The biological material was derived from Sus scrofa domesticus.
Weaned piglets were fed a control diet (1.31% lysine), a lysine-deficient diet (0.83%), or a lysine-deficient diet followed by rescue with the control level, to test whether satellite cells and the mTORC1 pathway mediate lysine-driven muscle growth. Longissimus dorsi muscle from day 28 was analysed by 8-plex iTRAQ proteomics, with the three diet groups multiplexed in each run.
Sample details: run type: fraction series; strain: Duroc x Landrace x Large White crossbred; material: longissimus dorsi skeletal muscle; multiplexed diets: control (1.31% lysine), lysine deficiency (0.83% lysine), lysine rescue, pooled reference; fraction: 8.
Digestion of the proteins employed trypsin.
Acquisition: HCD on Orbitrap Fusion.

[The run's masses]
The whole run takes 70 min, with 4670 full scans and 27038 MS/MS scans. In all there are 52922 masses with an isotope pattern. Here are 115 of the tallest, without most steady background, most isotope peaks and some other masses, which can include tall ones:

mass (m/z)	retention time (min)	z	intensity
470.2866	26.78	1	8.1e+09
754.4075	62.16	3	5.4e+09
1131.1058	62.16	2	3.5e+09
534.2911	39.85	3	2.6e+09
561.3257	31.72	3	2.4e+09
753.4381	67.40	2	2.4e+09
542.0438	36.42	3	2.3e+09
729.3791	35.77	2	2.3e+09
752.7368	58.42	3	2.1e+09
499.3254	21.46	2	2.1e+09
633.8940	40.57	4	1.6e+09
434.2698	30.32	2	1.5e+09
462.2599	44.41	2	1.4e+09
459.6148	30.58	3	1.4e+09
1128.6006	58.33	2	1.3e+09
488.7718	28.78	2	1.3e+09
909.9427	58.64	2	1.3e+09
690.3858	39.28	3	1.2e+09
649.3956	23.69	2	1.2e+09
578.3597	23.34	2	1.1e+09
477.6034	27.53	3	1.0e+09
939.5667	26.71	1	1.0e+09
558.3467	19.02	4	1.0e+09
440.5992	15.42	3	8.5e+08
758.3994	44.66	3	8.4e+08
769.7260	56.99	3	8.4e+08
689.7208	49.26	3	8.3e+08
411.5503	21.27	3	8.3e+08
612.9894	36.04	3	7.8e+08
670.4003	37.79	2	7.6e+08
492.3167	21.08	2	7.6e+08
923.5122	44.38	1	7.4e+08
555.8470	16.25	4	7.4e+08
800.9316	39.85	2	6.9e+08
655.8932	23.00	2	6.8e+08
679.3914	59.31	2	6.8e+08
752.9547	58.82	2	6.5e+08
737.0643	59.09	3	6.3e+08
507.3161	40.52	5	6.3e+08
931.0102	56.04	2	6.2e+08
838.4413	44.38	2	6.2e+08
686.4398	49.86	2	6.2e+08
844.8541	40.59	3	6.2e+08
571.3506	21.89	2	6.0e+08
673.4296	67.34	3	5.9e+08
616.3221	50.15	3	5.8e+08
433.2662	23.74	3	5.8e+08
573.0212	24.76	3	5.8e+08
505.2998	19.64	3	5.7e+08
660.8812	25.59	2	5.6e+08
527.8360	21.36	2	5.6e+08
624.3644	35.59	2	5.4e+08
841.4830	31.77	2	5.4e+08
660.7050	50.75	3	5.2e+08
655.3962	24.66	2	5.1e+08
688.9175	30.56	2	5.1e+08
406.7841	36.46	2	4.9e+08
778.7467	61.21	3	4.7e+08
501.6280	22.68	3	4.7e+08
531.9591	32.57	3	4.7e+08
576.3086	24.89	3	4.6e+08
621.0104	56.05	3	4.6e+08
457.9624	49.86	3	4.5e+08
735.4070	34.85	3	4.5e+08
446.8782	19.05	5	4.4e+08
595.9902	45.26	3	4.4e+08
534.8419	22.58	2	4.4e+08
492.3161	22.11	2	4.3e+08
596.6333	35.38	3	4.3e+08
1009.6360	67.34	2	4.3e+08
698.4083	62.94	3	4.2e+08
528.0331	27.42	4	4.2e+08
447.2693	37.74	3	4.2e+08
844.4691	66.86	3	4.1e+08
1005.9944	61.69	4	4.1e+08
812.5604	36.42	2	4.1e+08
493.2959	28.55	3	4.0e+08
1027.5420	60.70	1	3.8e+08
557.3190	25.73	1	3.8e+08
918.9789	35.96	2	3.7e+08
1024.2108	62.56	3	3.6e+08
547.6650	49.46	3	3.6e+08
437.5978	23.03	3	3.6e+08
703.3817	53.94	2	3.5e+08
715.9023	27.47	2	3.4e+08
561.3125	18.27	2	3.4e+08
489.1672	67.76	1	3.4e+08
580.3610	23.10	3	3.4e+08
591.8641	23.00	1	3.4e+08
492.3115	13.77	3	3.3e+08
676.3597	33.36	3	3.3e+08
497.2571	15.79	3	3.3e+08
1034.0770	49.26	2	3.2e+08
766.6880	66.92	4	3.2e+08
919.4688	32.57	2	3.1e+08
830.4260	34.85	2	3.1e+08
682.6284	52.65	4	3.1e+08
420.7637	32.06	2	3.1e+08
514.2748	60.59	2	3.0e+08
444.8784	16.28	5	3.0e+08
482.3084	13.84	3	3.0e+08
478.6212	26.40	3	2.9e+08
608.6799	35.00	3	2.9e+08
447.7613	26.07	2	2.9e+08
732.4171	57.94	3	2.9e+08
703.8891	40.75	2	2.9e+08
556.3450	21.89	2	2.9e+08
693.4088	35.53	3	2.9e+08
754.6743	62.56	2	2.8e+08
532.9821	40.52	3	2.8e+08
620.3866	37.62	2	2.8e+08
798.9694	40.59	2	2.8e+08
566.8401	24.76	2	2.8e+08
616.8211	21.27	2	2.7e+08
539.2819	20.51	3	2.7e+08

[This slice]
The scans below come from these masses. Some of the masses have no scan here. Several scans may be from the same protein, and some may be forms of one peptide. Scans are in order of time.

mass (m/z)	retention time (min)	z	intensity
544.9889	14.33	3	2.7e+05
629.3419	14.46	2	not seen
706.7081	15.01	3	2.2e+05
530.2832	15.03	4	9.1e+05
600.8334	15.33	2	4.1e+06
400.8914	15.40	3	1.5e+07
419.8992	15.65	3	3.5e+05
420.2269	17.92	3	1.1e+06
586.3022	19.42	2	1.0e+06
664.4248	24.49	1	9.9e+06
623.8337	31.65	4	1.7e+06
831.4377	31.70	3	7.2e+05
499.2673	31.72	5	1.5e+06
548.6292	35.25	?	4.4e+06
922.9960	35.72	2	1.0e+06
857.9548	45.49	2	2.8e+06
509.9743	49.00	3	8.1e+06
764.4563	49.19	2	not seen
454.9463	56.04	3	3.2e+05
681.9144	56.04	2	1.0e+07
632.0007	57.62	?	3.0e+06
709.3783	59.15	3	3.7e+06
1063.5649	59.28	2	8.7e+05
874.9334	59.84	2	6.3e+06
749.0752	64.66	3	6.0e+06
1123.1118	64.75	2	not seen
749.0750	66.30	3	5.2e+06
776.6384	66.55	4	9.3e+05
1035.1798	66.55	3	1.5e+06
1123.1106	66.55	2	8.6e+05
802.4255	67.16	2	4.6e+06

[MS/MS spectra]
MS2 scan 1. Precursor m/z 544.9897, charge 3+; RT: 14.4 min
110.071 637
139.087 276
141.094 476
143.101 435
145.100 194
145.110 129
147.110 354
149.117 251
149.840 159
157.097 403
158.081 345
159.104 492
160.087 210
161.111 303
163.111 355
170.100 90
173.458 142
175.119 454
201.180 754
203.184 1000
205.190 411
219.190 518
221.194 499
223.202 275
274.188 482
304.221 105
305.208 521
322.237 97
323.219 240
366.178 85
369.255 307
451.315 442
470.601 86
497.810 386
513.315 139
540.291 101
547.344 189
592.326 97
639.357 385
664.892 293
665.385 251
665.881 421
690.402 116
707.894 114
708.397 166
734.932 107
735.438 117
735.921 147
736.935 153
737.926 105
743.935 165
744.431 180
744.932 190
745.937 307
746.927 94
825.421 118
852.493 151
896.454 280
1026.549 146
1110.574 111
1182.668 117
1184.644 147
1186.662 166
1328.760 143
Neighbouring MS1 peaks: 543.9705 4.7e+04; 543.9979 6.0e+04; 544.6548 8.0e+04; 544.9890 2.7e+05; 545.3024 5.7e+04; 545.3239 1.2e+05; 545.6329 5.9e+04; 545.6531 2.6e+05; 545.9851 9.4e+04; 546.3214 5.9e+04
Peak assignments:
m/z 175.12: y1 +R
m/z 274.19: y2 +V
m/z 540.29: y4 +HE
m/z 639.36: y5 +V
m/z 825.42: y7 +AD
m/z 896.45: y8 +A
m/z 369.26: b1(2+) +[iTRAQ8plex]-K[iTRAQ8plex]
m/z 497.81: b4(2+) +AAD
m/z 547.34: b5(2+) +V
m/z 110.07: imm. H
Peptide candidates:
#1 [iTRAQ8plex]-K[iTRAQ8plex]AADVHEVR (prob. 99%)
Protein: Multifunctional fusion protein (PKM, A0A8D0Y5R0)

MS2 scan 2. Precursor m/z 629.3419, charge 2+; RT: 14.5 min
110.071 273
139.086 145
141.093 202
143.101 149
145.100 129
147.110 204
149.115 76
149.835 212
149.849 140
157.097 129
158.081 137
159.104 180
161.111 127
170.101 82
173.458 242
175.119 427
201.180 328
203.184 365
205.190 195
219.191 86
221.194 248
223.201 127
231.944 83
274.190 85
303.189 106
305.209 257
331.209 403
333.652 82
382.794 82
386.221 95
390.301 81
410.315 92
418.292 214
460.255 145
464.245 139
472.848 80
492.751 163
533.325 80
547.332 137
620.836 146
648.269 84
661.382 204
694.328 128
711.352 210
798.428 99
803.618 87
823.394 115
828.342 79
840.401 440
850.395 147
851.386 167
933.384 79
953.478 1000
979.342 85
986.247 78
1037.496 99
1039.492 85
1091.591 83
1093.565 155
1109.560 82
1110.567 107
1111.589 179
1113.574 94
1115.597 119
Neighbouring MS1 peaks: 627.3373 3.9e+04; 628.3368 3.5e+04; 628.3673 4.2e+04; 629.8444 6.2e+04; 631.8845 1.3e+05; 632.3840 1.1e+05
Peak assignments:
m/z 175.12: y1 +R
m/z 274.19: y2 +V
m/z 331.21: y3 +G
m/z 460.26: y4 +E
m/z 711.35: y6 +NH
m/z 840.40: y7 +E
m/z 418.29: b1 +[iTRAQ8plex]-I
m/z 547.33: b2 +E
m/z 661.38: b3 +N
m/z 798.43: b4 +H
m/z 464.25: b5(2+) +E
m/z 492.75: b6(2+) +G
m/z 694.33: y6-NH3
m/z 390.30: a1
m/z 620.84: precursor-NH3(2+)
m/z 110.07: imm. H
Peptide candidates:
#1 [iTRAQ8plex]-IENHEGVR (prob. 99%)
Protein: Multifunctional fusion protein (PKM, A0A8D0Y5R0)

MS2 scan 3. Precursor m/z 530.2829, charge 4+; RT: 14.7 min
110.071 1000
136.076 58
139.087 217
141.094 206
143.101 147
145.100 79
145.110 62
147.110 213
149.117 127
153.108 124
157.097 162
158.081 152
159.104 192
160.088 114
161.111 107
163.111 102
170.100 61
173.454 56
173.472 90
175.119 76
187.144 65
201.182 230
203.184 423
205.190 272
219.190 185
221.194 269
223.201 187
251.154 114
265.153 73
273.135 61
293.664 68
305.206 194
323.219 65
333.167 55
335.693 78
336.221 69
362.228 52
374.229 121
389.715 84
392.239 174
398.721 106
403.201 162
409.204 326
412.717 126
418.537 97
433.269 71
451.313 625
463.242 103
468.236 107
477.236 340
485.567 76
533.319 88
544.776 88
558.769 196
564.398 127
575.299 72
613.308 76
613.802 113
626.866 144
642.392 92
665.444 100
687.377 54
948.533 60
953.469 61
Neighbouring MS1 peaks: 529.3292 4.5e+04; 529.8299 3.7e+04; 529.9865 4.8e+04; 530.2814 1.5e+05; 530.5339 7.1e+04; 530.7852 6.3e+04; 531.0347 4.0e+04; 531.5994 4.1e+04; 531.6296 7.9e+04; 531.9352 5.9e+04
Peak assignments:
m/z 451.31: y1 +K[iTRAQ8plex]
m/z 564.40: y2 +I
m/z 665.44: y3 +T
m/z 433.27: y5(2+) +AE
m/z 392.24: b1 +[iTRAQ8plex]-S
m/z 265.15: b2(2+) +H
m/z 293.66: b3(2+) +G
m/z 412.72: b5(2+) +TH
m/z 953.47: b6 +E
m/z 477.24: b6(2+)
m/z 558.77: b7(2+) +Y
m/z 418.54: b8(3+) +H
m/z 468.24: b6-H2O(2+)
m/z 110.07: imm. H
m/z 136.08: imm. Y
Peptide candidates:
#1 [iTRAQ8plex]-SHGTHEYHAETIK[iTRAQ8plex] (prob. 99%)
Protein: Multifunctional fusion protein (PKM, A0A8D0Y5R0)

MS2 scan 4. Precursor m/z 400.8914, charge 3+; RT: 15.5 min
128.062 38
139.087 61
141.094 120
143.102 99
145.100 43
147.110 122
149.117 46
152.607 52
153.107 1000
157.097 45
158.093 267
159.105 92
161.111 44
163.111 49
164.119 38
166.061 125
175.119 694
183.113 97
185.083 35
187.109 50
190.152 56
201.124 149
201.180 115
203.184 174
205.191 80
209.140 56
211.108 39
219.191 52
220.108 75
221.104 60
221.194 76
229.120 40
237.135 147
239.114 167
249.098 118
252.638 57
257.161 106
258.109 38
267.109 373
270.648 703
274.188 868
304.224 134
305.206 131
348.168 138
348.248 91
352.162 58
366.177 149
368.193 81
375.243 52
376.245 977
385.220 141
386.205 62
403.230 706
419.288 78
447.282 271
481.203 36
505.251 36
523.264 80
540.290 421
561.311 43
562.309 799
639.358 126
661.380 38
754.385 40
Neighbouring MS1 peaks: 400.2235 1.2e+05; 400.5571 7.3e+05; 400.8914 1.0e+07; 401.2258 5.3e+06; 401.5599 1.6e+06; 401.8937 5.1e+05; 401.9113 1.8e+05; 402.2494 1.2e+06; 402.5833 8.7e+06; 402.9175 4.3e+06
Against scan 1, this peptide measures about 432.29 Da lighter. Recurring here: scan 1's y1, y2, y4 and y5.
Peak assignments:
m/z 175.12: y1 +R
m/z 274.19: y2 +V
m/z 403.23: y3 +E
m/z 540.29: y4 +H
m/z 270.65: y4(2+)
m/z 639.36: y5 +V
m/z 754.39: y6 +D
m/z 447.28: b2 +[iTRAQ8plex]-AA
m/z 562.31: b3 +D
m/z 661.38: b4 +V
m/z 158.09: y1-NH3
m/z 257.16: y2-NH3
m/z 385.22: y3-H2O
m/z 386.21: y3-NH3
m/z 523.26: y4-NH3
m/z 419.29: a2
m/z 201.12: internal EV-CO
m/z 209.14: internal VH-CO
m/z 211.11: internal EV-H2O
m/z 229.12: internal EV
m/z 237.14: internal VH
m/z 239.11: internal HE-CO
m/z 249.10: internal HE-H2O
m/z 267.11: internal HE
m/z 348.17: internal VHE-H2O
m/z 352.16: internal DVH
m/z 366.18: internal VHE
m/z 481.20: internal DVHE
Peptide candidates:
#1 [iTRAQ8plex]-AADVHEVR (prob. 99%)
Protein: Multifunctional fusion protein (PKM, A0A8D0Y5R0)

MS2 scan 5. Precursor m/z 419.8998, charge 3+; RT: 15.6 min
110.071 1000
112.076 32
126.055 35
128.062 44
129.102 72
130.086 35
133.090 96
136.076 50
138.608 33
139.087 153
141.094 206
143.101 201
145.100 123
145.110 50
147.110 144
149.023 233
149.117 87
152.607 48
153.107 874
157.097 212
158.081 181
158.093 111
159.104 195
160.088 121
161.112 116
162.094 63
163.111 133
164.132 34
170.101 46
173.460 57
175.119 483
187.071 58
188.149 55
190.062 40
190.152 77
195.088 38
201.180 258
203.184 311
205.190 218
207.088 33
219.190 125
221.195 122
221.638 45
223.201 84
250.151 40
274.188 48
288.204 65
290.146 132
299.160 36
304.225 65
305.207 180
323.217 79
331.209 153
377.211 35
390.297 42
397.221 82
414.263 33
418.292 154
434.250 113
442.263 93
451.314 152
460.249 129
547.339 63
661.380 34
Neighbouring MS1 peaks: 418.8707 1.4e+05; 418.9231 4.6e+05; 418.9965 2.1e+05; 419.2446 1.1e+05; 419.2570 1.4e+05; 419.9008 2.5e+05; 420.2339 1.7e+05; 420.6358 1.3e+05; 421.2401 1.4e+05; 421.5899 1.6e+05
Same neutral mass as scan 2, at another charge. Recurring here: that scan's b1, b2, b3, y1, y2, y3 and y4.
Peak assignments:
m/z 175.12: y1 +R
m/z 274.19: y2 +V
m/z 331.21: y3 +G
m/z 460.25: y4 +E
m/z 299.16: y5(2+) +H
m/z 418.29: b1 +[iTRAQ8plex]-I
m/z 547.34: b2 +E
m/z 661.38: b3 +N
m/z 158.09: y1-NH3
m/z 390.30: a1
m/z 110.07: imm. H
Peptide candidates:
#1 [iTRAQ8plex]-IENHEGVR (prob. 99%)
Protein: Multifunctional fusion protein (PKM, A0A8D0Y5R0)

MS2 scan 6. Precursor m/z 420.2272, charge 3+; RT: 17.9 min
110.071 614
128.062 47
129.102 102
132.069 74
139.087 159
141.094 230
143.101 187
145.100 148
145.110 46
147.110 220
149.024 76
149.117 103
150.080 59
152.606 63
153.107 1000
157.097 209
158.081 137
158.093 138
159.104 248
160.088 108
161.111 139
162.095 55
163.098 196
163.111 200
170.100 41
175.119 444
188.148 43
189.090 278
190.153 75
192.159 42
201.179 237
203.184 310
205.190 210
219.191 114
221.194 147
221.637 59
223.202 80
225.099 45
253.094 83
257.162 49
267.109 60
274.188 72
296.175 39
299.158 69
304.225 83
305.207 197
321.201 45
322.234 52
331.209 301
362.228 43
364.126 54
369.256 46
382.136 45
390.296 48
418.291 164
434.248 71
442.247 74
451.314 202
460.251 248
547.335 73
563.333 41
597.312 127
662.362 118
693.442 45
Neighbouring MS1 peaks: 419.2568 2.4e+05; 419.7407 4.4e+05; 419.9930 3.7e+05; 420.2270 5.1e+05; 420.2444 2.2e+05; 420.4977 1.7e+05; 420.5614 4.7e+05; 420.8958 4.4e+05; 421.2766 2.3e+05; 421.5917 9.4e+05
Against scan 5, the neutral mass is about 0.98 Da heavier. Shared peaks include scan 5's b1, b2, y1, y2, y3, y4 and y5(2+). Moved by the same mass: that scan's b3 to 662.36.
Peak assignments:
m/z 175.12: y1 +R
m/z 274.19: y2 +V
m/z 331.21: y3 +G
m/z 460.25: y4 +E
m/z 597.31: y5 +H
m/z 299.16: y5(2+)
m/z 418.29: b1 +[iTRAQ8plex]-I
m/z 547.34: b2 +E
m/z 662.36: b3 +N[Deamidated]
m/z 158.09: y1-NH3
m/z 257.16: y2-NH3
m/z 442.25: y4-H2O
m/z 390.30: a1
m/z 364.13: internal EN[Deamidated]H-H2O
m/z 382.14: internal EN[Deamidated]H
m/z 110.07: imm. H
Peptide candidates:
#1 [iTRAQ8plex]-IEN[Deamidated]HEGVR (prob. 98%)
Protein: Multifunctional fusion protein (PKM, A0A8D0Y5R0)

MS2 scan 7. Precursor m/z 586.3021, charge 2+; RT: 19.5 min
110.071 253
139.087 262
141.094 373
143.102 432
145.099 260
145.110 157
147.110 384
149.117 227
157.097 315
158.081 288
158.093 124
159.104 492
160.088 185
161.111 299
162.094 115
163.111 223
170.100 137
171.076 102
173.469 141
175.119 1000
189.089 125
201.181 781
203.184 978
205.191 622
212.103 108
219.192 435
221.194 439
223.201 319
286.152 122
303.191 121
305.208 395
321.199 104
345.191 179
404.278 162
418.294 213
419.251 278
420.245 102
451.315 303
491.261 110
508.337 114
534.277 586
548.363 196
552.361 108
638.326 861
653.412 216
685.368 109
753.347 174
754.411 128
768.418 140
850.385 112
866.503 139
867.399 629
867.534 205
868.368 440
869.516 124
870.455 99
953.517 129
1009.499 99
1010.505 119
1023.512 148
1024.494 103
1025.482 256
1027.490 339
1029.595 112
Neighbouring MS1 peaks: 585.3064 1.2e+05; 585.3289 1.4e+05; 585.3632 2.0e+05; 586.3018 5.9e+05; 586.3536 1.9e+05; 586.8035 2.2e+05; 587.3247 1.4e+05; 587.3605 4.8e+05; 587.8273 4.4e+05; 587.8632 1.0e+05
Peak assignments:
m/z 175.12: y1 +R
m/z 491.26: y4 +STQ
m/z 638.33: y5 +F
m/z 753.35: y6 +D
m/z 419.25: b1 +[iTRAQ8plex]-N
m/z 534.28: b2 +D
m/z 158.09: y1-NH3
m/z 286.15: y2-NH3
Peptide candidates:
#1 [iTRAQ8plex]-NDFSTQR (prob. 95%)
Protein: Myosin-6 (LOC100736765, A0A8D1Q8E5)

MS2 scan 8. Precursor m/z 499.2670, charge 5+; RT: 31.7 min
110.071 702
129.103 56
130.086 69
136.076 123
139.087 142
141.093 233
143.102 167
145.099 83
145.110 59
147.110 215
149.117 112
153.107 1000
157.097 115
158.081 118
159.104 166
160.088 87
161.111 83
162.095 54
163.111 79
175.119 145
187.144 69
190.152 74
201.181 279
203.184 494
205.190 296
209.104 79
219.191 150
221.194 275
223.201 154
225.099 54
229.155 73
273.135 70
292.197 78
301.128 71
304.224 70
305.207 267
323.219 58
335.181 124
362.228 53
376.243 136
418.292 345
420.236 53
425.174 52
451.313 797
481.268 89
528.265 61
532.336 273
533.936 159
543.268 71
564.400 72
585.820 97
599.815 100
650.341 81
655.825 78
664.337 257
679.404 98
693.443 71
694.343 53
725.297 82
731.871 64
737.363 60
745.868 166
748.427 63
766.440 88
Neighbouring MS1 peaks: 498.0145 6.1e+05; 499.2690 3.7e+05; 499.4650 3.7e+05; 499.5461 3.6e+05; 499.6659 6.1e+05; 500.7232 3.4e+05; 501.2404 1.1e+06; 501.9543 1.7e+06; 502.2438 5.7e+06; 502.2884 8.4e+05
Compared with scan 3, the neutral mass is about 374.20 Da heavier. Shared peaks include that scan's y1 and y2. Shifted by that mass, divided by the ion's charge: that scan's b1 to 766.44 (b4 here), b5(2+) to 599.82 (b8(2+) here), b6(2+) to 664.34 (b9(2+) here), b7(2+) to 745.87 (b10(2+) here), b8(3+) to 543.27 (b11(3+) here).
Peak assignments:
m/z 451.31: y1 +K[iTRAQ8plex]
m/z 564.40: y2 +I
m/z 418.29: b1 +[iTRAQ8plex]-L
m/z 532.34: b2 +N
m/z 679.40: b3 +F
m/z 766.44: b4 +S
m/z 599.82: b8(2+)
m/z 664.34: b9(2+) +E
m/z 745.87: b10(2+) +Y
m/z 543.27: b11(3+) +H
m/z 748.43: b4-H2O
m/z 655.83: b9-NH3(2+)
m/z 737.36: b10-NH3(2+)
m/z 425.17: internal GTHE
m/z 110.07: imm. H
m/z 136.08: imm. Y
Peptide candidates:
#1 [iTRAQ8plex]-LNFSHGTHEYHAETIK[iTRAQ8plex] (prob. 99%)
Protein: Multifunctional fusion protein (PKM, A0A8D0Y5R0)

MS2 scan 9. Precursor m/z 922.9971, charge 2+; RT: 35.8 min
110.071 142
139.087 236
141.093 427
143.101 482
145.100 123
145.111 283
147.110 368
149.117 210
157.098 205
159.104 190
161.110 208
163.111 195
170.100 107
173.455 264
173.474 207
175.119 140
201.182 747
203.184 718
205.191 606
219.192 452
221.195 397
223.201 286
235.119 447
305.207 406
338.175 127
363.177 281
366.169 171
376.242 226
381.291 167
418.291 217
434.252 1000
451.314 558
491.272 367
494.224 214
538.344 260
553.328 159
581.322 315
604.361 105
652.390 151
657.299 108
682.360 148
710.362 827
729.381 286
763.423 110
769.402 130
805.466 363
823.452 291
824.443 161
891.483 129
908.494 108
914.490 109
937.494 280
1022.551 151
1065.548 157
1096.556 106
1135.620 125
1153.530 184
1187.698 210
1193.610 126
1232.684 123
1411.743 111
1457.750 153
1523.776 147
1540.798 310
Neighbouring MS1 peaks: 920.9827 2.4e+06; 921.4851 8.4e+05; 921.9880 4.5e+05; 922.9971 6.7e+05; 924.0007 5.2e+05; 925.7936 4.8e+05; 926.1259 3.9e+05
Peak assignments:
m/z 451.31: y1 +K[iTRAQ8plex]
m/z 538.34: y2 +S
m/z 652.39: y3 +N
m/z 908.49: y5 +QQ
m/z 1022.55: y6 +N
m/z 1135.62: y7 +I
m/z 1411.74: y9 +FE
m/z 434.25: b1 +[iTRAQ8plex]-E
m/z 581.32: b2 +F
m/z 710.36: b3 +E
m/z 823.45: b4 +I
m/z 937.49: b5 +N
m/z 1065.55: b6 +Q
m/z 1193.61: b7 +Q
m/z 763.42: y4-NH3
m/z 891.48: y5-NH3
m/z 553.33: a2
m/z 682.36: a3
m/z 914.49: precursor-NH3(2+)
Peptide candidates:
#1 [iTRAQ8plex]-EFEINQQNSK[iTRAQ8plex] (prob. 99%)
Protein: Myosin-6 (LOC100736765, A0A8D1Q8E5)

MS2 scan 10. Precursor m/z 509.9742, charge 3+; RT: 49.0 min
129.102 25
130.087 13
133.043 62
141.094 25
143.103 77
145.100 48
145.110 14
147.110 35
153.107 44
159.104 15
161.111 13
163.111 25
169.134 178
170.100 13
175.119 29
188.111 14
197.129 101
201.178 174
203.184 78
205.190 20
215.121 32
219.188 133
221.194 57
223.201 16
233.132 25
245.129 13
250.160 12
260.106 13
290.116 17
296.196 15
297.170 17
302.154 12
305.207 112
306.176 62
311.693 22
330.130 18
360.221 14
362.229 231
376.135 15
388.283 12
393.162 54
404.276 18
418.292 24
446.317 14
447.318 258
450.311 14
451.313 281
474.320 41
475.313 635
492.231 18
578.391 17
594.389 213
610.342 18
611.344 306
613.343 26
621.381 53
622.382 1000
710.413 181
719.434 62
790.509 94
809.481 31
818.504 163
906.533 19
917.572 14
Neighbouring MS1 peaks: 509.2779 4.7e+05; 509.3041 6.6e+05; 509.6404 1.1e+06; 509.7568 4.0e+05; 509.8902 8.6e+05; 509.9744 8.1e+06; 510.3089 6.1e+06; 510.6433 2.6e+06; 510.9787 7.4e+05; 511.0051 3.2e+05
Peak assignments:
m/z 451.31: y1 +K[iTRAQ8plex]
m/z 611.34: y2 +C[Carbamidomethyl]
m/z 306.18: y2(2+)
m/z 710.41: y3 +V
m/z 809.48: y4 +V
m/z 906.53: y5 +P
m/z 362.23: b1 +[iTRAQ8plex]-G
m/z 475.31: b2 +I
m/z 622.38: b3 +F
m/z 719.43: b4 +P
m/z 818.50: b5 +V
m/z 917.57: b6 +V
m/z 447.32: a2
m/z 594.39: a3
m/z 790.51: a5
m/z 169.13: internal PV-CO
m/z 197.13: internal PV
m/z 245.13: internal FP
m/z 260.11: internal VC[Carbamidomethyl]
m/z 296.20: internal PVV
m/z 133.04: imm. C(cam)
Peptide candidates:
#1 [iTRAQ8plex]-GIFPVVC[Carbamidomethyl]K[iTRAQ8plex] (prob. 99%)
Protein: Multifunctional fusion protein (PKM, A0A8D0Y5R0)

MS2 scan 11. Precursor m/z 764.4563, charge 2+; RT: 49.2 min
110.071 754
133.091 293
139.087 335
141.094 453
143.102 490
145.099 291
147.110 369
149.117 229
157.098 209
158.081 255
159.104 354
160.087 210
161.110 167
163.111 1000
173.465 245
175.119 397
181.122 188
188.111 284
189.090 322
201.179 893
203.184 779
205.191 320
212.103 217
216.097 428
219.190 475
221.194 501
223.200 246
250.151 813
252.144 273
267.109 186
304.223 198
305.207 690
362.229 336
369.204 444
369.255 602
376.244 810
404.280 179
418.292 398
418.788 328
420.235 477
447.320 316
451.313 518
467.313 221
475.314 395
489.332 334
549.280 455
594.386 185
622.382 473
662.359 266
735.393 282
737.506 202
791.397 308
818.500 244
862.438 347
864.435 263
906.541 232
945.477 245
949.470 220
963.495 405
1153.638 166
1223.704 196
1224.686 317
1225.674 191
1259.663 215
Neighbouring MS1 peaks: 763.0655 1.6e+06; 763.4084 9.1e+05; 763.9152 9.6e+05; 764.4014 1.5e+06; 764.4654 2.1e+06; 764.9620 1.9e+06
Same neutral mass as scan 10, at another charge and at about the same time. Shared peaks include that scan's b1, b2, b3, b5, y1 and y5.
Peak assignments:
m/z 451.31: y1 +K[iTRAQ8plex]
m/z 906.54: y5
m/z 362.23: b1 +[iTRAQ8plex]-G
m/z 475.31: b2 +I
m/z 622.38: b3 +F
m/z 818.50: b5 +PV
m/z 447.32: a2
m/z 594.39: a3
Peptide candidates:
#1 [iTRAQ8plex]-GIFPVVC[Carbamidomethyl]K[iTRAQ8plex] (prob. 90%)
Protein: Multifunctional fusion protein (PKM, A0A8D0Y5R0)

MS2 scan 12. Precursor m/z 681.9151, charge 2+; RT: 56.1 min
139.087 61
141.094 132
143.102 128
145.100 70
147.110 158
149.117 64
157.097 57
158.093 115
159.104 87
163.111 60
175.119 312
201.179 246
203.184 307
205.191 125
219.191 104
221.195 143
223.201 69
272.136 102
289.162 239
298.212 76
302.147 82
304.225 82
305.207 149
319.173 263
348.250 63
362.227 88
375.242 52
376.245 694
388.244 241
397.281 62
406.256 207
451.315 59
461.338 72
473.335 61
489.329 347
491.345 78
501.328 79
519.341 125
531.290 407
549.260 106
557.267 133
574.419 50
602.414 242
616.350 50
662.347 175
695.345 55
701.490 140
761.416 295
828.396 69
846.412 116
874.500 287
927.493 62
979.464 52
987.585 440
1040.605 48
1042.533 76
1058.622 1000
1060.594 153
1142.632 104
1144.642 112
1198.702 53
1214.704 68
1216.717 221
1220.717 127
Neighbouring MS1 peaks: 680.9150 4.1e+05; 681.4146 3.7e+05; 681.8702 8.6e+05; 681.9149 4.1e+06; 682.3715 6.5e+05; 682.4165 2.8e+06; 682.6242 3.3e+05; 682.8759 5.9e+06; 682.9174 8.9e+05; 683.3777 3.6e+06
Peak assignments:
m/z 175.12: y1 +R
m/z 319.17: y3 +SG
m/z 549.26: y5 +TE
m/z 662.35: y6 +L
m/z 761.42: y7 +V
m/z 874.50: y8 +I
m/z 987.59: y9 +L
m/z 489.33: b2 +[iTRAQ8plex]-AL
m/z 602.41: b3 +I
m/z 701.49: b4 +V
m/z 158.09: y1-NH3
m/z 302.15: y3-NH3
m/z 461.34: a2
m/z 574.42: a3
Peptide candidates:
#1 [iTRAQ8plex]-ALIVLTESGR (prob. 99%)
Protein: Multifunctional fusion protein (PKM, A0A8D0Y5R0)

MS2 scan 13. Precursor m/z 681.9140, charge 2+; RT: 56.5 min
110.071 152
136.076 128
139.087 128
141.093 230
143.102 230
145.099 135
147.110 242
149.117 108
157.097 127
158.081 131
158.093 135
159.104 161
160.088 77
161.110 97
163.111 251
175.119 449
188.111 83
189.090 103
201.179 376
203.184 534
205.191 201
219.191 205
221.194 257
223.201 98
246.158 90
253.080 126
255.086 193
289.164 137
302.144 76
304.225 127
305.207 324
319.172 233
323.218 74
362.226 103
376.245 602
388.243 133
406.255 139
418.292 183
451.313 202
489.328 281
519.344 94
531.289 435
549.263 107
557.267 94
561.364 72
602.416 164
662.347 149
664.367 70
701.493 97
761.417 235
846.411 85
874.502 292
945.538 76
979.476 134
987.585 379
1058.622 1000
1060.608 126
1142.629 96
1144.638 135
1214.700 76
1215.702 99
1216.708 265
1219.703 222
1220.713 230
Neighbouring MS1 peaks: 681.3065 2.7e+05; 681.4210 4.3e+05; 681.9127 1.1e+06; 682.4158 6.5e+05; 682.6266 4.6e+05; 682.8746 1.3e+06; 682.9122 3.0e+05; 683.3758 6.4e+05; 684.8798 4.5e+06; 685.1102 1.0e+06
Same precursor as scan 12 and at about the same time. Recurring here: that scan's b4, y1, y3, y5, y6, y7, y8 and y9.
Peak assignments:
m/z 175.12: y1 +R
m/z 319.17: y3 +SG
m/z 549.26: y5 +TE
m/z 662.35: y6 +L
m/z 761.42: y7 +V
m/z 874.50: y8 +I
m/z 987.59: y9 +L
m/z 602.42: b3 +[iTRAQ8plex]-ALI
m/z 701.49: b4 +V
m/z 158.09: y1-NH3
m/z 302.14: y3-NH3
Peptide candidates:
#1 [iTRAQ8plex]-ALIVLTESGR (prob. 99%)
Protein: Multifunctional fusion protein (PKM, A0A8D0Y5R0)

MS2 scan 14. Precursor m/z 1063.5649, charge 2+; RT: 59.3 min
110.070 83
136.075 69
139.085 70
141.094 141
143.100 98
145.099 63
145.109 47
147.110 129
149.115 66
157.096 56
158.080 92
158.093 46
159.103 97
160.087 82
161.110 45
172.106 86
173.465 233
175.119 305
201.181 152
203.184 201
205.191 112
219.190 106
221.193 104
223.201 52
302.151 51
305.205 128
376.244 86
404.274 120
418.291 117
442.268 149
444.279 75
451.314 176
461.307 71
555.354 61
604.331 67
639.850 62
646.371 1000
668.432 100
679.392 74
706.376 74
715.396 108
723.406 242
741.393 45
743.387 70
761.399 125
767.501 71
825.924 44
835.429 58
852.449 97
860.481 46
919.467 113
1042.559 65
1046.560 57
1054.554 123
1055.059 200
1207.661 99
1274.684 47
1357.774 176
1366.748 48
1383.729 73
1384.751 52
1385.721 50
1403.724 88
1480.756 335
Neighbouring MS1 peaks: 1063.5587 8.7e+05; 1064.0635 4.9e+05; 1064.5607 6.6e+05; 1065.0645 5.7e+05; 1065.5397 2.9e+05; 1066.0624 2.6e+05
Peak assignments:
m/z 175.12: y1 +R
m/z 646.37: y6
m/z 761.40: y7 +D
m/z 919.47: y9 +AS
m/z 1274.68: y12 +ILE
m/z 1403.72: y13 +E
m/z 461.31: b1 +[iTRAQ8plex]-R
m/z 723.41: b3 +FD
m/z 852.45: b4 +E
m/z 1207.66: b7 +ILE
m/z 639.85: b8(2+) +A
m/z 1480.76: b10 +SD
m/z 825.92: b12(2+) +GI
m/z 158.09: y1-NH3
m/z 743.39: y7-H2O
m/z 1385.72: y13-H2O
m/z 706.38: b3-NH3
m/z 835.43: b4-NH3
m/z 1054.55: precursor-H2O(2+)
m/z 1055.06: precursor-NH3(2+)
m/z 302.15: internal GIM
Peptide candidates:
#1 [iTRAQ8plex]-RFDEILEASDGIMVAR (prob. 99%)
Protein: Multifunctional fusion protein (PKM, A0A8D0Y5R0)

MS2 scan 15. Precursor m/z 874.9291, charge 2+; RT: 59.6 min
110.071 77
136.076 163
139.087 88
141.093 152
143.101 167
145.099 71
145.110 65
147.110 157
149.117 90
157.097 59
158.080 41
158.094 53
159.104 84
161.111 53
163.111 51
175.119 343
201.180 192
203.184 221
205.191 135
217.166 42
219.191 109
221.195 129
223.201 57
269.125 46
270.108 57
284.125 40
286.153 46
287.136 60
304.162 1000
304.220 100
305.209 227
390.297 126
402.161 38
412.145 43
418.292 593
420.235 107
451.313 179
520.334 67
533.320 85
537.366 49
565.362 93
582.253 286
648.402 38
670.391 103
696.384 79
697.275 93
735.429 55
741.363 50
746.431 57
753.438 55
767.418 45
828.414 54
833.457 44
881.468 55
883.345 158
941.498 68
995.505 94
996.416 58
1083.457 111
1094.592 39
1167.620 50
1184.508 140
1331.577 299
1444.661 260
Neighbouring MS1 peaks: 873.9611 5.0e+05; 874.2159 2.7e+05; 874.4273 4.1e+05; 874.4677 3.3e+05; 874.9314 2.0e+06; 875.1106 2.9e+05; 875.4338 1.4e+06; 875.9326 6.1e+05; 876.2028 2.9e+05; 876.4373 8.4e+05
Peak assignments:
m/z 175.12: y1 +R
m/z 304.16: y2 +E
m/z 582.25: y4 +YD
m/z 697.28: y5 +D
m/z 883.35: y7 +GE
m/z 996.42: y8 +I
m/z 1083.46: y9 +S
m/z 1184.51: y10 +T
m/z 1331.58: y11 +F
m/z 418.29: b1 +[iTRAQ8plex]-I
m/z 565.36: b2 +F
m/z 753.44: b4 +TS
m/z 1167.62: b8
m/z 158.09: y1-NH3
m/z 286.15: y2-H2O
m/z 287.14: y2-NH3
m/z 402.16: y3-NH3
m/z 648.40: b3-H2O
m/z 735.43: b4-H2O
m/z 390.30: a1
m/z 537.37: a2
m/z 136.08: imm. Y
Peptide candidates:
#1 [iTRAQ8plex]-IFTSIGEDYDER (prob. 99%)
Protein: Prohibitin (PHB, A0A0B8RZA3)

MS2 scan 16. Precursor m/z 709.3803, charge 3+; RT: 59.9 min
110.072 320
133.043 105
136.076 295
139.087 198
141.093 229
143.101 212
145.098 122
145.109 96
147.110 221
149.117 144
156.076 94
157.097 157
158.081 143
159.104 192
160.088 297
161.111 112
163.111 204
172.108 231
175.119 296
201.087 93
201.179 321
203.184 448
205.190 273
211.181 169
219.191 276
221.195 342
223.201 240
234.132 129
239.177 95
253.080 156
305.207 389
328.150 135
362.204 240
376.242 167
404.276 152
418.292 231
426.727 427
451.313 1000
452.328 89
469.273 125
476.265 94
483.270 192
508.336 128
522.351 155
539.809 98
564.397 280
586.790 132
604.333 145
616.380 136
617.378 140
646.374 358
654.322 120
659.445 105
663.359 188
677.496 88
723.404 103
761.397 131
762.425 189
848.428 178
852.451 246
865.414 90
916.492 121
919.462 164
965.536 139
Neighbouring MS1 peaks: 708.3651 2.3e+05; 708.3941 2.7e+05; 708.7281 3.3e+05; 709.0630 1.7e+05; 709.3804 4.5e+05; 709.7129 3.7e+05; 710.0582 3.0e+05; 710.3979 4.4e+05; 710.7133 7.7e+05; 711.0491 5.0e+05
Same neutral mass as scan 14, at another charge. Shared peaks include that scan's b3, b4, y1, y6, y7 and y9.
Peak assignments:
m/z 175.12: y1 +R
m/z 476.27: y4 +MVA
m/z 646.37: y6 +GI
m/z 761.40: y7 +D
m/z 848.43: y8 +S
m/z 919.46: y9 +A
m/z 723.40: b3 +[iTRAQ8plex]-RFD
m/z 362.20: b3(2+)
m/z 852.45: b4 +E
m/z 426.73: b4(2+)
m/z 965.54: b5 +I
m/z 483.27: b5(2+)
m/z 539.81: b6(2+) +L
m/z 604.33: b7(2+) +E
Peptide candidates:
#1 [iTRAQ8plex]-RFDEILEASDGIMVAR (prob. 99%)
Protein: Multifunctional fusion protein (PKM, A0A8D0Y5R0)

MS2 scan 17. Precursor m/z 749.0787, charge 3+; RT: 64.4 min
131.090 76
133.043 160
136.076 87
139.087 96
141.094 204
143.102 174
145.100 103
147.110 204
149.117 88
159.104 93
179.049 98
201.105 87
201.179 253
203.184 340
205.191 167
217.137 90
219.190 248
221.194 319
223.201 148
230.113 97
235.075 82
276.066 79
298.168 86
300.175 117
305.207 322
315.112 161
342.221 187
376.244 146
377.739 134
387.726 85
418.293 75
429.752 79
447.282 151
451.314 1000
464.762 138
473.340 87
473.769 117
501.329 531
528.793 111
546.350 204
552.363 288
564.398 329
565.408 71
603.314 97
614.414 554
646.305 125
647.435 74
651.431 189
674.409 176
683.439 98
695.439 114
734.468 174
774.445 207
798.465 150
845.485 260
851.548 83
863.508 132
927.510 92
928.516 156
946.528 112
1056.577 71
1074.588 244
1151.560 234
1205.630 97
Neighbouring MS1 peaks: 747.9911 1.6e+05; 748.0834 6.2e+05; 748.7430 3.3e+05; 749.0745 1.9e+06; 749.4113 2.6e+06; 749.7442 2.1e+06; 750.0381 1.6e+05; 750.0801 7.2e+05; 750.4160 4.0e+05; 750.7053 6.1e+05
Peak assignments:
m/z 451.31: y1 +K[iTRAQ8plex]
m/z 564.40: y2 +I
m/z 798.47: y4 +SM[Oxidation]
m/z 927.51: y5 +E
m/z 501.33: b2 +[iTRAQ8plex]-PV
m/z 614.41: b3 +I
m/z 774.45: b4 +C[Carbamidomethyl]
m/z 845.49: b5 +A
m/z 946.53: b6 +T
m/z 1074.59: b7 +Q
m/z 1205.63: b8 +M
m/z 647.44: y3-CH4SO
m/z 734.47: y4-CH4SO
m/z 863.51: y5-CH4SO
m/z 928.52: b6-H2O
m/z 1056.58: b7-H2O
m/z 473.34: a2
m/z 133.04: imm. C(cam)
Peptide candidates:
#1 [iTRAQ8plex]-PVIC[Carbamidomethyl]ATQMLESM[Oxidation]IK[iTRAQ8plex] (prob. 99%)
Protein: Multifunctional fusion protein (PKM, A0A8D0Y5R0)

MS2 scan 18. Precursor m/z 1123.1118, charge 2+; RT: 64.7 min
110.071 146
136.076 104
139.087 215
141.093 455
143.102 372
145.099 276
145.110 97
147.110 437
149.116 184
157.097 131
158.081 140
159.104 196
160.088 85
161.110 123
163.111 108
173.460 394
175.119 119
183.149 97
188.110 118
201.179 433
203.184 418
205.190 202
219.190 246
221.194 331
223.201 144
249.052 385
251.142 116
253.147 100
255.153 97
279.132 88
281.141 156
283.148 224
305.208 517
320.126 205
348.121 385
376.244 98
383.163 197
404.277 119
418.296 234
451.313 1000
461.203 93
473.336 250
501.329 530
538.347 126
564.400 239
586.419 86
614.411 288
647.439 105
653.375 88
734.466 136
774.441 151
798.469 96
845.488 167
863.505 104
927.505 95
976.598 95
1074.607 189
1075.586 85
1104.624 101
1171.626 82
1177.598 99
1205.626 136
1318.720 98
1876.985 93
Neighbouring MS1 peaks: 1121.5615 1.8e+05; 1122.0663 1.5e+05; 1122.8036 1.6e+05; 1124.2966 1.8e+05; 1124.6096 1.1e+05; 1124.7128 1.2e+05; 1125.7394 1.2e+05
Same neutral mass as scan 17, in a different charge state and at about the same time. Shared peaks include scan 17's b4, b5, b7, b8, y1, y2, y4 and y5.
Peak assignments:
m/z 451.31: y1 +K[iTRAQ8plex]
m/z 564.40: y2 +I
m/z 798.47: y4 +SM[Oxidation]
m/z 927.51: y5 +E
m/z 1171.63: y7 +ML
m/z 501.33: b2 +[iTRAQ8plex]-PV
m/z 614.41: b3 +I
m/z 774.44: b4 +C[Carbamidomethyl]
m/z 845.49: b5 +A
m/z 1074.61: b7 +TQ
m/z 1205.63: b8 +M
m/z 1318.72: b9 +L
m/z 647.44: y3-CH4SO
m/z 734.47: y4-CH4SO
m/z 863.51: y5-CH4SO
m/z 976.60: y6-CH4SO
m/z 473.34: a2
m/z 586.42: a3
m/z 461.20: internal MLES
m/z 305.21: whole tag
Peptide candidates:
#1 [iTRAQ8plex]-PVIC[Carbamidomethyl]ATQMLESM[Oxidation]IK[iTRAQ8plex] (prob. 99%)
Protein: Multifunctional fusion protein (PKM, A0A8D0Y5R0)

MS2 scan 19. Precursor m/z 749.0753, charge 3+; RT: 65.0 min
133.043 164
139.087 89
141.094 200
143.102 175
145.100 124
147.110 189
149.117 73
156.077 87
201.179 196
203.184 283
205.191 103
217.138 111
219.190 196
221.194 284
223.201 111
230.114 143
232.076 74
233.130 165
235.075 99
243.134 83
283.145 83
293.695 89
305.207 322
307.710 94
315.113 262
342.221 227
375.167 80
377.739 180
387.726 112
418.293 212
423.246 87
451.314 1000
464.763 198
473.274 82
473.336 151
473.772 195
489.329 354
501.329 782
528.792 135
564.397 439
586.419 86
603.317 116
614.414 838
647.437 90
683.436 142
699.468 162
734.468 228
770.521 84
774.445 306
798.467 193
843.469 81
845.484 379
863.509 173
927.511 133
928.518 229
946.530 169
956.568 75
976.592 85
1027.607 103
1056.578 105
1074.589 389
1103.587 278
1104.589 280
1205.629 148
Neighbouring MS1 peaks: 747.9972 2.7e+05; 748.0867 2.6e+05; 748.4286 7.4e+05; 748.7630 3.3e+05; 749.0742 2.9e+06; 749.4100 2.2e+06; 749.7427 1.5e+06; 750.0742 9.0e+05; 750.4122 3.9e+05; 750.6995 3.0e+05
Same neutral mass as scan 18, at another charge and at about the same time. Recurring here: that scan's b4, b5, b7, b8, y1, y2, y4 and y5.
Peak assignments:
m/z 451.31: y1 +K[iTRAQ8plex]
m/z 564.40: y2 +I
m/z 798.47: y4 +SM[Oxidation]
m/z 927.51: y5 +E
m/z 501.33: b2 +[iTRAQ8plex]-PV
m/z 614.41: b3 +I
m/z 774.45: b4 +C[Carbamidomethyl]
m/z 845.48: b5 +A
m/z 946.53: b6 +T
m/z 1074.59: b7 +Q
m/z 1205.63: b8 +M
m/z 647.44: y3-CH4SO
m/z 734.47: y4-CH4SO
m/z 863.51: y5-CH4SO
m/z 976.59: y6-CH4SO
m/z 928.52: b6-H2O
m/z 1056.58: b7-H2O
m/z 473.34: a2
m/z 586.42: a3
m/z 230.11: internal TQ
m/z 232.08: internal C[Carbamidomethyl]A
m/z 235.08: internal SM[Oxidation]
m/z 243.13: internal LE
m/z 133.04: imm. C(cam)
Peptide candidates:
#1 [iTRAQ8plex]-PVIC[Carbamidomethyl]ATQMLESM[Oxidation]IK[iTRAQ8plex] (prob. 99%)
Protein: Multifunctional fusion protein (PKM, A0A8D0Y5R0)

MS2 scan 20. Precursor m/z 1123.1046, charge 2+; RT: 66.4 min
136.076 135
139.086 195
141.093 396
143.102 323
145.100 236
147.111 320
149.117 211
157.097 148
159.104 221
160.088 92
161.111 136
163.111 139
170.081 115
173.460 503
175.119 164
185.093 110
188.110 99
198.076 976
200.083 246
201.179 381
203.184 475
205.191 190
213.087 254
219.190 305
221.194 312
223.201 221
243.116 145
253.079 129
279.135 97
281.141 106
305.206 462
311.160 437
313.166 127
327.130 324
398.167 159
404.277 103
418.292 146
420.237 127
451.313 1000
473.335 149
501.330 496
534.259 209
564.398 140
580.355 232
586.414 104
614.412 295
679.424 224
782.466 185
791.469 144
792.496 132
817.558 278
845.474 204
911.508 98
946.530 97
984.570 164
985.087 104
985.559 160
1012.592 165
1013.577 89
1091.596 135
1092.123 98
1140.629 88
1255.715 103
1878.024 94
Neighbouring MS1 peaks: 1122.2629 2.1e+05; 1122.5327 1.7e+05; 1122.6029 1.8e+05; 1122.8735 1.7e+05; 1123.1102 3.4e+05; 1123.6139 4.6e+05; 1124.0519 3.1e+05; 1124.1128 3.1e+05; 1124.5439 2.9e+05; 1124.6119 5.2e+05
Same neutral mass as scan 19, in a different charge state. A modification may sit on another residue here, which would move the fragments between the two sites. Recurring here: scan 19's b2, b3, b5, b6, y1 and y2.
Peak assignments:
m/z 451.31: y1 +K[iTRAQ8plex]
m/z 564.40: y2 +I
m/z 782.47: y4 +SM
m/z 911.51: y5 +E
m/z 501.33: b2 +[iTRAQ8plex]-PV
m/z 614.41: b3 +I
m/z 845.47: b5 +C[Carbamidomethyl]A
m/z 946.53: b6 +T
m/z 473.34: a2
m/z 586.41: a3
Peptide candidates:
#1 [iTRAQ8plex]-PVIC[Carbamidomethyl]ATQM[Oxidation]LESMIK[iTRAQ8plex] (prob. 99%)
Protein: Multifunctional fusion protein (PKM, A0A8D0Y5R0)

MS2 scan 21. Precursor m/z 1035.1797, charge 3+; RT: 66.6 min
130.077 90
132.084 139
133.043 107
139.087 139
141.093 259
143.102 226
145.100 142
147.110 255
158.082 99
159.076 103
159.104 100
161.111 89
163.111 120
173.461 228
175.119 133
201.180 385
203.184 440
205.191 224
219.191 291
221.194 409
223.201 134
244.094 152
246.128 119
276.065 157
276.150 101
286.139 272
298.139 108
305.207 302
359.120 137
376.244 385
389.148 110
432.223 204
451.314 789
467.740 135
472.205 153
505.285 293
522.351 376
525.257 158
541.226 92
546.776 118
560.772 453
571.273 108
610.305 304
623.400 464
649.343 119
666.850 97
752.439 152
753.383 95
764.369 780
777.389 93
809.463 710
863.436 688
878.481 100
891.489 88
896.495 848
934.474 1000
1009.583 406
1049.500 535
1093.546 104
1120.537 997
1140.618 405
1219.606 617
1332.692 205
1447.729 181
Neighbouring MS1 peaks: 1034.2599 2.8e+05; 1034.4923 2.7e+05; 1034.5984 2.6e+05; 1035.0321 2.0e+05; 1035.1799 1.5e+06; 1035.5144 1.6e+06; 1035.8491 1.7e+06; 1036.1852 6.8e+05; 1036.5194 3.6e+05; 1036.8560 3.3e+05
Peak assignments:
m/z 451.31: y1 +K[iTRAQ8plex]
m/z 522.35: y2 +A
m/z 623.40: y3 +T
m/z 752.44: y4 +E
m/z 809.46: y5 +G
m/z 896.50: y6 +S
m/z 1009.58: y7 +L
m/z 1140.62: y8 +M
m/z 376.24: b1 +[iTRAQ8plex]-A
m/z 505.29: b2 +E
m/z 649.34: b4 +GS
m/z 764.37: b5 +D
m/z 863.44: b6 +V
m/z 934.47: b7 +A
m/z 1049.50: b8 +N[Deamidated]
m/z 1120.54: b9 +A
m/z 1219.61: b10 +V
m/z 1332.69: b11 +L
m/z 878.48: y6-H2O
m/z 276.07: internal DC[Carbamidomethyl]
m/z 286.14: internal DVA
m/z 359.12: internal DGAD
m/z 389.15: internal DC[Carbamidomethyl]I
m/z 133.04: imm. C(cam)
Peptide candidates:
#1 [iTRAQ8plex]-AEGSDVAN[Deamidated]AVLDGADC[Carbamidomethyl]IMLSGETAK[iTRAQ8plex] (prob. 99%)
Protein: Multifunctional fusion protein (PKM, A0A8D0Y5R0)

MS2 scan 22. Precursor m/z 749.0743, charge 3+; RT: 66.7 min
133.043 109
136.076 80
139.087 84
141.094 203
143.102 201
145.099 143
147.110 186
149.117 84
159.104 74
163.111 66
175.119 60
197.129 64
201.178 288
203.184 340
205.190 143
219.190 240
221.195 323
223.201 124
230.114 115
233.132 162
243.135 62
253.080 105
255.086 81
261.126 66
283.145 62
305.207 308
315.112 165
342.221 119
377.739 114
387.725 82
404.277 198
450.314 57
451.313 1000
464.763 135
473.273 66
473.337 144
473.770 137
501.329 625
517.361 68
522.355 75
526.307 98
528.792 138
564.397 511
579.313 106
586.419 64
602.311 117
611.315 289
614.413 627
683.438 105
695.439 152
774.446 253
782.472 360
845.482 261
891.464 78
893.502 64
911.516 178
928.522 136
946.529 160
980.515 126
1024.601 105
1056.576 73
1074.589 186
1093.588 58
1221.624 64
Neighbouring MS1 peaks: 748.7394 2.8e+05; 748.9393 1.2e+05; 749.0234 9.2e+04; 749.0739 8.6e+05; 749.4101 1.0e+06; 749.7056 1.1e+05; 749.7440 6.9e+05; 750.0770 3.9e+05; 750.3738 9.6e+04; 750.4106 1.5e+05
The same precursor as scan 19, but 2 min later. A modification may sit on another residue here, which would move the fragments between the two sites. Recurring here: scan 19's b2, b3, b4, b5, b6, b7, y1 and y2.
Peak assignments:
m/z 451.31: y1 +K[iTRAQ8plex]
m/z 564.40: y2 +I
m/z 695.44: y3 +M
m/z 782.47: y4 +S
m/z 911.52: y5 +E
m/z 1024.60: y6 +L
m/z 501.33: b2 +[iTRAQ8plex]-PV
m/z 614.41: b3 +I
m/z 774.45: b4 +C[Carbamidomethyl]
m/z 845.48: b5 +A
m/z 946.53: b6 +T
m/z 1074.59: b7 +Q
m/z 1221.62: b8 +M[Oxidation]
m/z 893.50: y5-H2O
m/z 928.52: b6-H2O
m/z 1056.58: b7-H2O
m/z 473.34: a2
m/z 586.42: a3
m/z 230.11: internal TQ
m/z 233.13: internal M[Oxidation]L-CO
m/z 261.13: internal M[Oxidation]L
m/z 133.04: imm. C(cam)
Peptide candidates:
#1 [iTRAQ8plex]-PVIC[Carbamidomethyl]ATQM[Oxidation]LESMIK[iTRAQ8plex] (prob. 99%)
Protein: Multifunctional fusion protein (PKM, A0A8D0Y5R0)

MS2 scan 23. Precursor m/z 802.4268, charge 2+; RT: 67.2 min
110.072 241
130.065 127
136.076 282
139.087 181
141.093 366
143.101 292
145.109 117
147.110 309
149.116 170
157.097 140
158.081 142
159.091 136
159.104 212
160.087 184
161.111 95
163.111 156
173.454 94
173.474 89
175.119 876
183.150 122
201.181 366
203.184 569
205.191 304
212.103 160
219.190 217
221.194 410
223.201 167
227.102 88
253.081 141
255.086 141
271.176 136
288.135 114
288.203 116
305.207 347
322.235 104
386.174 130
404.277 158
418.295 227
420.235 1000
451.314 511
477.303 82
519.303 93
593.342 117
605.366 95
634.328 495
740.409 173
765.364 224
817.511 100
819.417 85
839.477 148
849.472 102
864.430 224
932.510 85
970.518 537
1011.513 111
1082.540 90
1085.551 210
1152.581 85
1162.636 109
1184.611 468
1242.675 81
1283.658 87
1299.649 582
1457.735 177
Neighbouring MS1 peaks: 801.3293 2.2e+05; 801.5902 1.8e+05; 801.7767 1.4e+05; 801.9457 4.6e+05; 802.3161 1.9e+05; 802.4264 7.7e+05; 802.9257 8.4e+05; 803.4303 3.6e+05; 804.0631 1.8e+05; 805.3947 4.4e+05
Peak assignments:
m/z 175.12: y1 +R
m/z 288.20: y2 +I
m/z 593.34: y5 +ASF
m/z 740.41: y6 +F
m/z 839.48: y7 +V
m/z 970.52: y8 +M
m/z 1085.55: y9 +D
m/z 1184.61: y10 +V
m/z 420.24: b1 +[iTRAQ8plex]-D
m/z 519.30: b2 +V
m/z 634.33: b3 +D
m/z 1011.51: b6 +MVF
m/z 1082.54: b7 +A
m/z 271.18: y2-NH3
Peptide candidates:
#1 [iTRAQ8plex]-DVDMVFASFIR (prob. 99%)
Protein: Multifunctional fusion protein (PKM, A0A8D0Y5R0)

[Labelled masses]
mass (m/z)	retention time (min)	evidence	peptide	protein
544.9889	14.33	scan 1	[iTRAQ8plex]-K[iTRAQ8plex]AADVHEVR	PKM
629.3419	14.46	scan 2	[iTRAQ8plex]-IENHEGVR	PKM
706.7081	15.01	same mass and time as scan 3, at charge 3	[iTRAQ8plex]-SHGTHEYHAETIK[iTRAQ8plex]	PKM
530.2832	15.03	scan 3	[iTRAQ8plex]-SHGTHEYHAETIK[iTRAQ8plex]	PKM
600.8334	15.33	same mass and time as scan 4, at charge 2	[iTRAQ8plex]-AADVHEVR	PKM
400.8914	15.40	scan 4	[iTRAQ8plex]-AADVHEVR	PKM
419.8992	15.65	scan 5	[iTRAQ8plex]-IENHEGVR	PKM
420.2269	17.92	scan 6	[iTRAQ8plex]-IEN[Deamidated]HEGVR	PKM
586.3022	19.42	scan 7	[iTRAQ8plex]-NDFSTQR	Myosin-6 (A0A8D1Q8E5)
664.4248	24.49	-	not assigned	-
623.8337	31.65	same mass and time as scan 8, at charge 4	[iTRAQ8plex]-LNFSHGTHEYHAETIK[iTRAQ8plex]	PKM
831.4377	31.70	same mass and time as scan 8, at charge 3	[iTRAQ8plex]-LNFSHGTHEYHAETIK[iTRAQ8plex]	PKM
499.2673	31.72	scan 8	[iTRAQ8plex]-LNFSHGTHEYHAETIK[iTRAQ8plex]	PKM
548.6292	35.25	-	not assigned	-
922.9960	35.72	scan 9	[iTRAQ8plex]-EFEINQQNSK[iTRAQ8plex]	Myosin-6 (A0A8D1Q8E5)
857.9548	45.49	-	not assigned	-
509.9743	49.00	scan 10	[iTRAQ8plex]-GIFPVVC[Carbamidomethyl]K[iTRAQ8plex]	PKM
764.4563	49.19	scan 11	[iTRAQ8plex]-GIFPVVC[Carbamidomethyl]K[iTRAQ8plex]	PKM
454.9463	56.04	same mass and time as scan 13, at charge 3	[iTRAQ8plex]-ALIVLTESGR	PKM
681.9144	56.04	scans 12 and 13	[iTRAQ8plex]-ALIVLTESGR	PKM
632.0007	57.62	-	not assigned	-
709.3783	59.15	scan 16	[iTRAQ8plex]-RFDEILEASDGIMVAR	PKM
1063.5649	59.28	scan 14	[iTRAQ8plex]-RFDEILEASDGIMVAR	PKM
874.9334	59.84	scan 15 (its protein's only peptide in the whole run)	[iTRAQ8plex]-IFTSIGEDYDER	PHB (rests on one peptide)
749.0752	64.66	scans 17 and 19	[iTRAQ8plex]-PVIC[Carbamidomethyl]ATQMLESM[Oxidation]IK[iTRAQ8plex]	PKM
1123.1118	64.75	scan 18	[iTRAQ8plex]-PVIC[Carbamidomethyl]ATQMLESM[Oxidation]IK[iTRAQ8plex]	PKM
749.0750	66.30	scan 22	[iTRAQ8plex]-PVIC[Carbamidomethyl]ATQM[Oxidation]LESMIK[iTRAQ8plex]	PKM
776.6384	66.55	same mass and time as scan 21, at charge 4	[iTRAQ8plex]-AEGSDVAN[Deamidated]AVLDGADC[Carbamidomethyl]IMLSGETAK[iTRAQ8plex]	PKM
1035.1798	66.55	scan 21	[iTRAQ8plex]-AEGSDVAN[Deamidated]AVLDGADC[Carbamidomethyl]IMLSGETAK[iTRAQ8plex]	PKM
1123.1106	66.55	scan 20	[iTRAQ8plex]-PVIC[Carbamidomethyl]ATQM[Oxidation]LESMIK[iTRAQ8plex]	PKM
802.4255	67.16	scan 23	[iTRAQ8plex]-DVDMVFASFIR	PKM

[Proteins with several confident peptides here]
- Scans 1, 2, 3, 4, 5, 6, 8, 10, 11, 12, 13, 14, 16, 17, 18, 19, 20, 21, 22 and 23: 11 peptides of Multifunctional fusion protein (PKM, A0A8D0Y5R0). These scans cover residues 680-695, 842-861, 877-900, 929-942, 949-973, 1033-1042 and 1074-1081 of its 1137 residues.
- Scans 7 and 9: 2 peptides of Myosin-6 (LOC100736765, A0A8D1Q8E5). These scans cover residues 1075-1084 and 1262-1268 of its 1928 residues.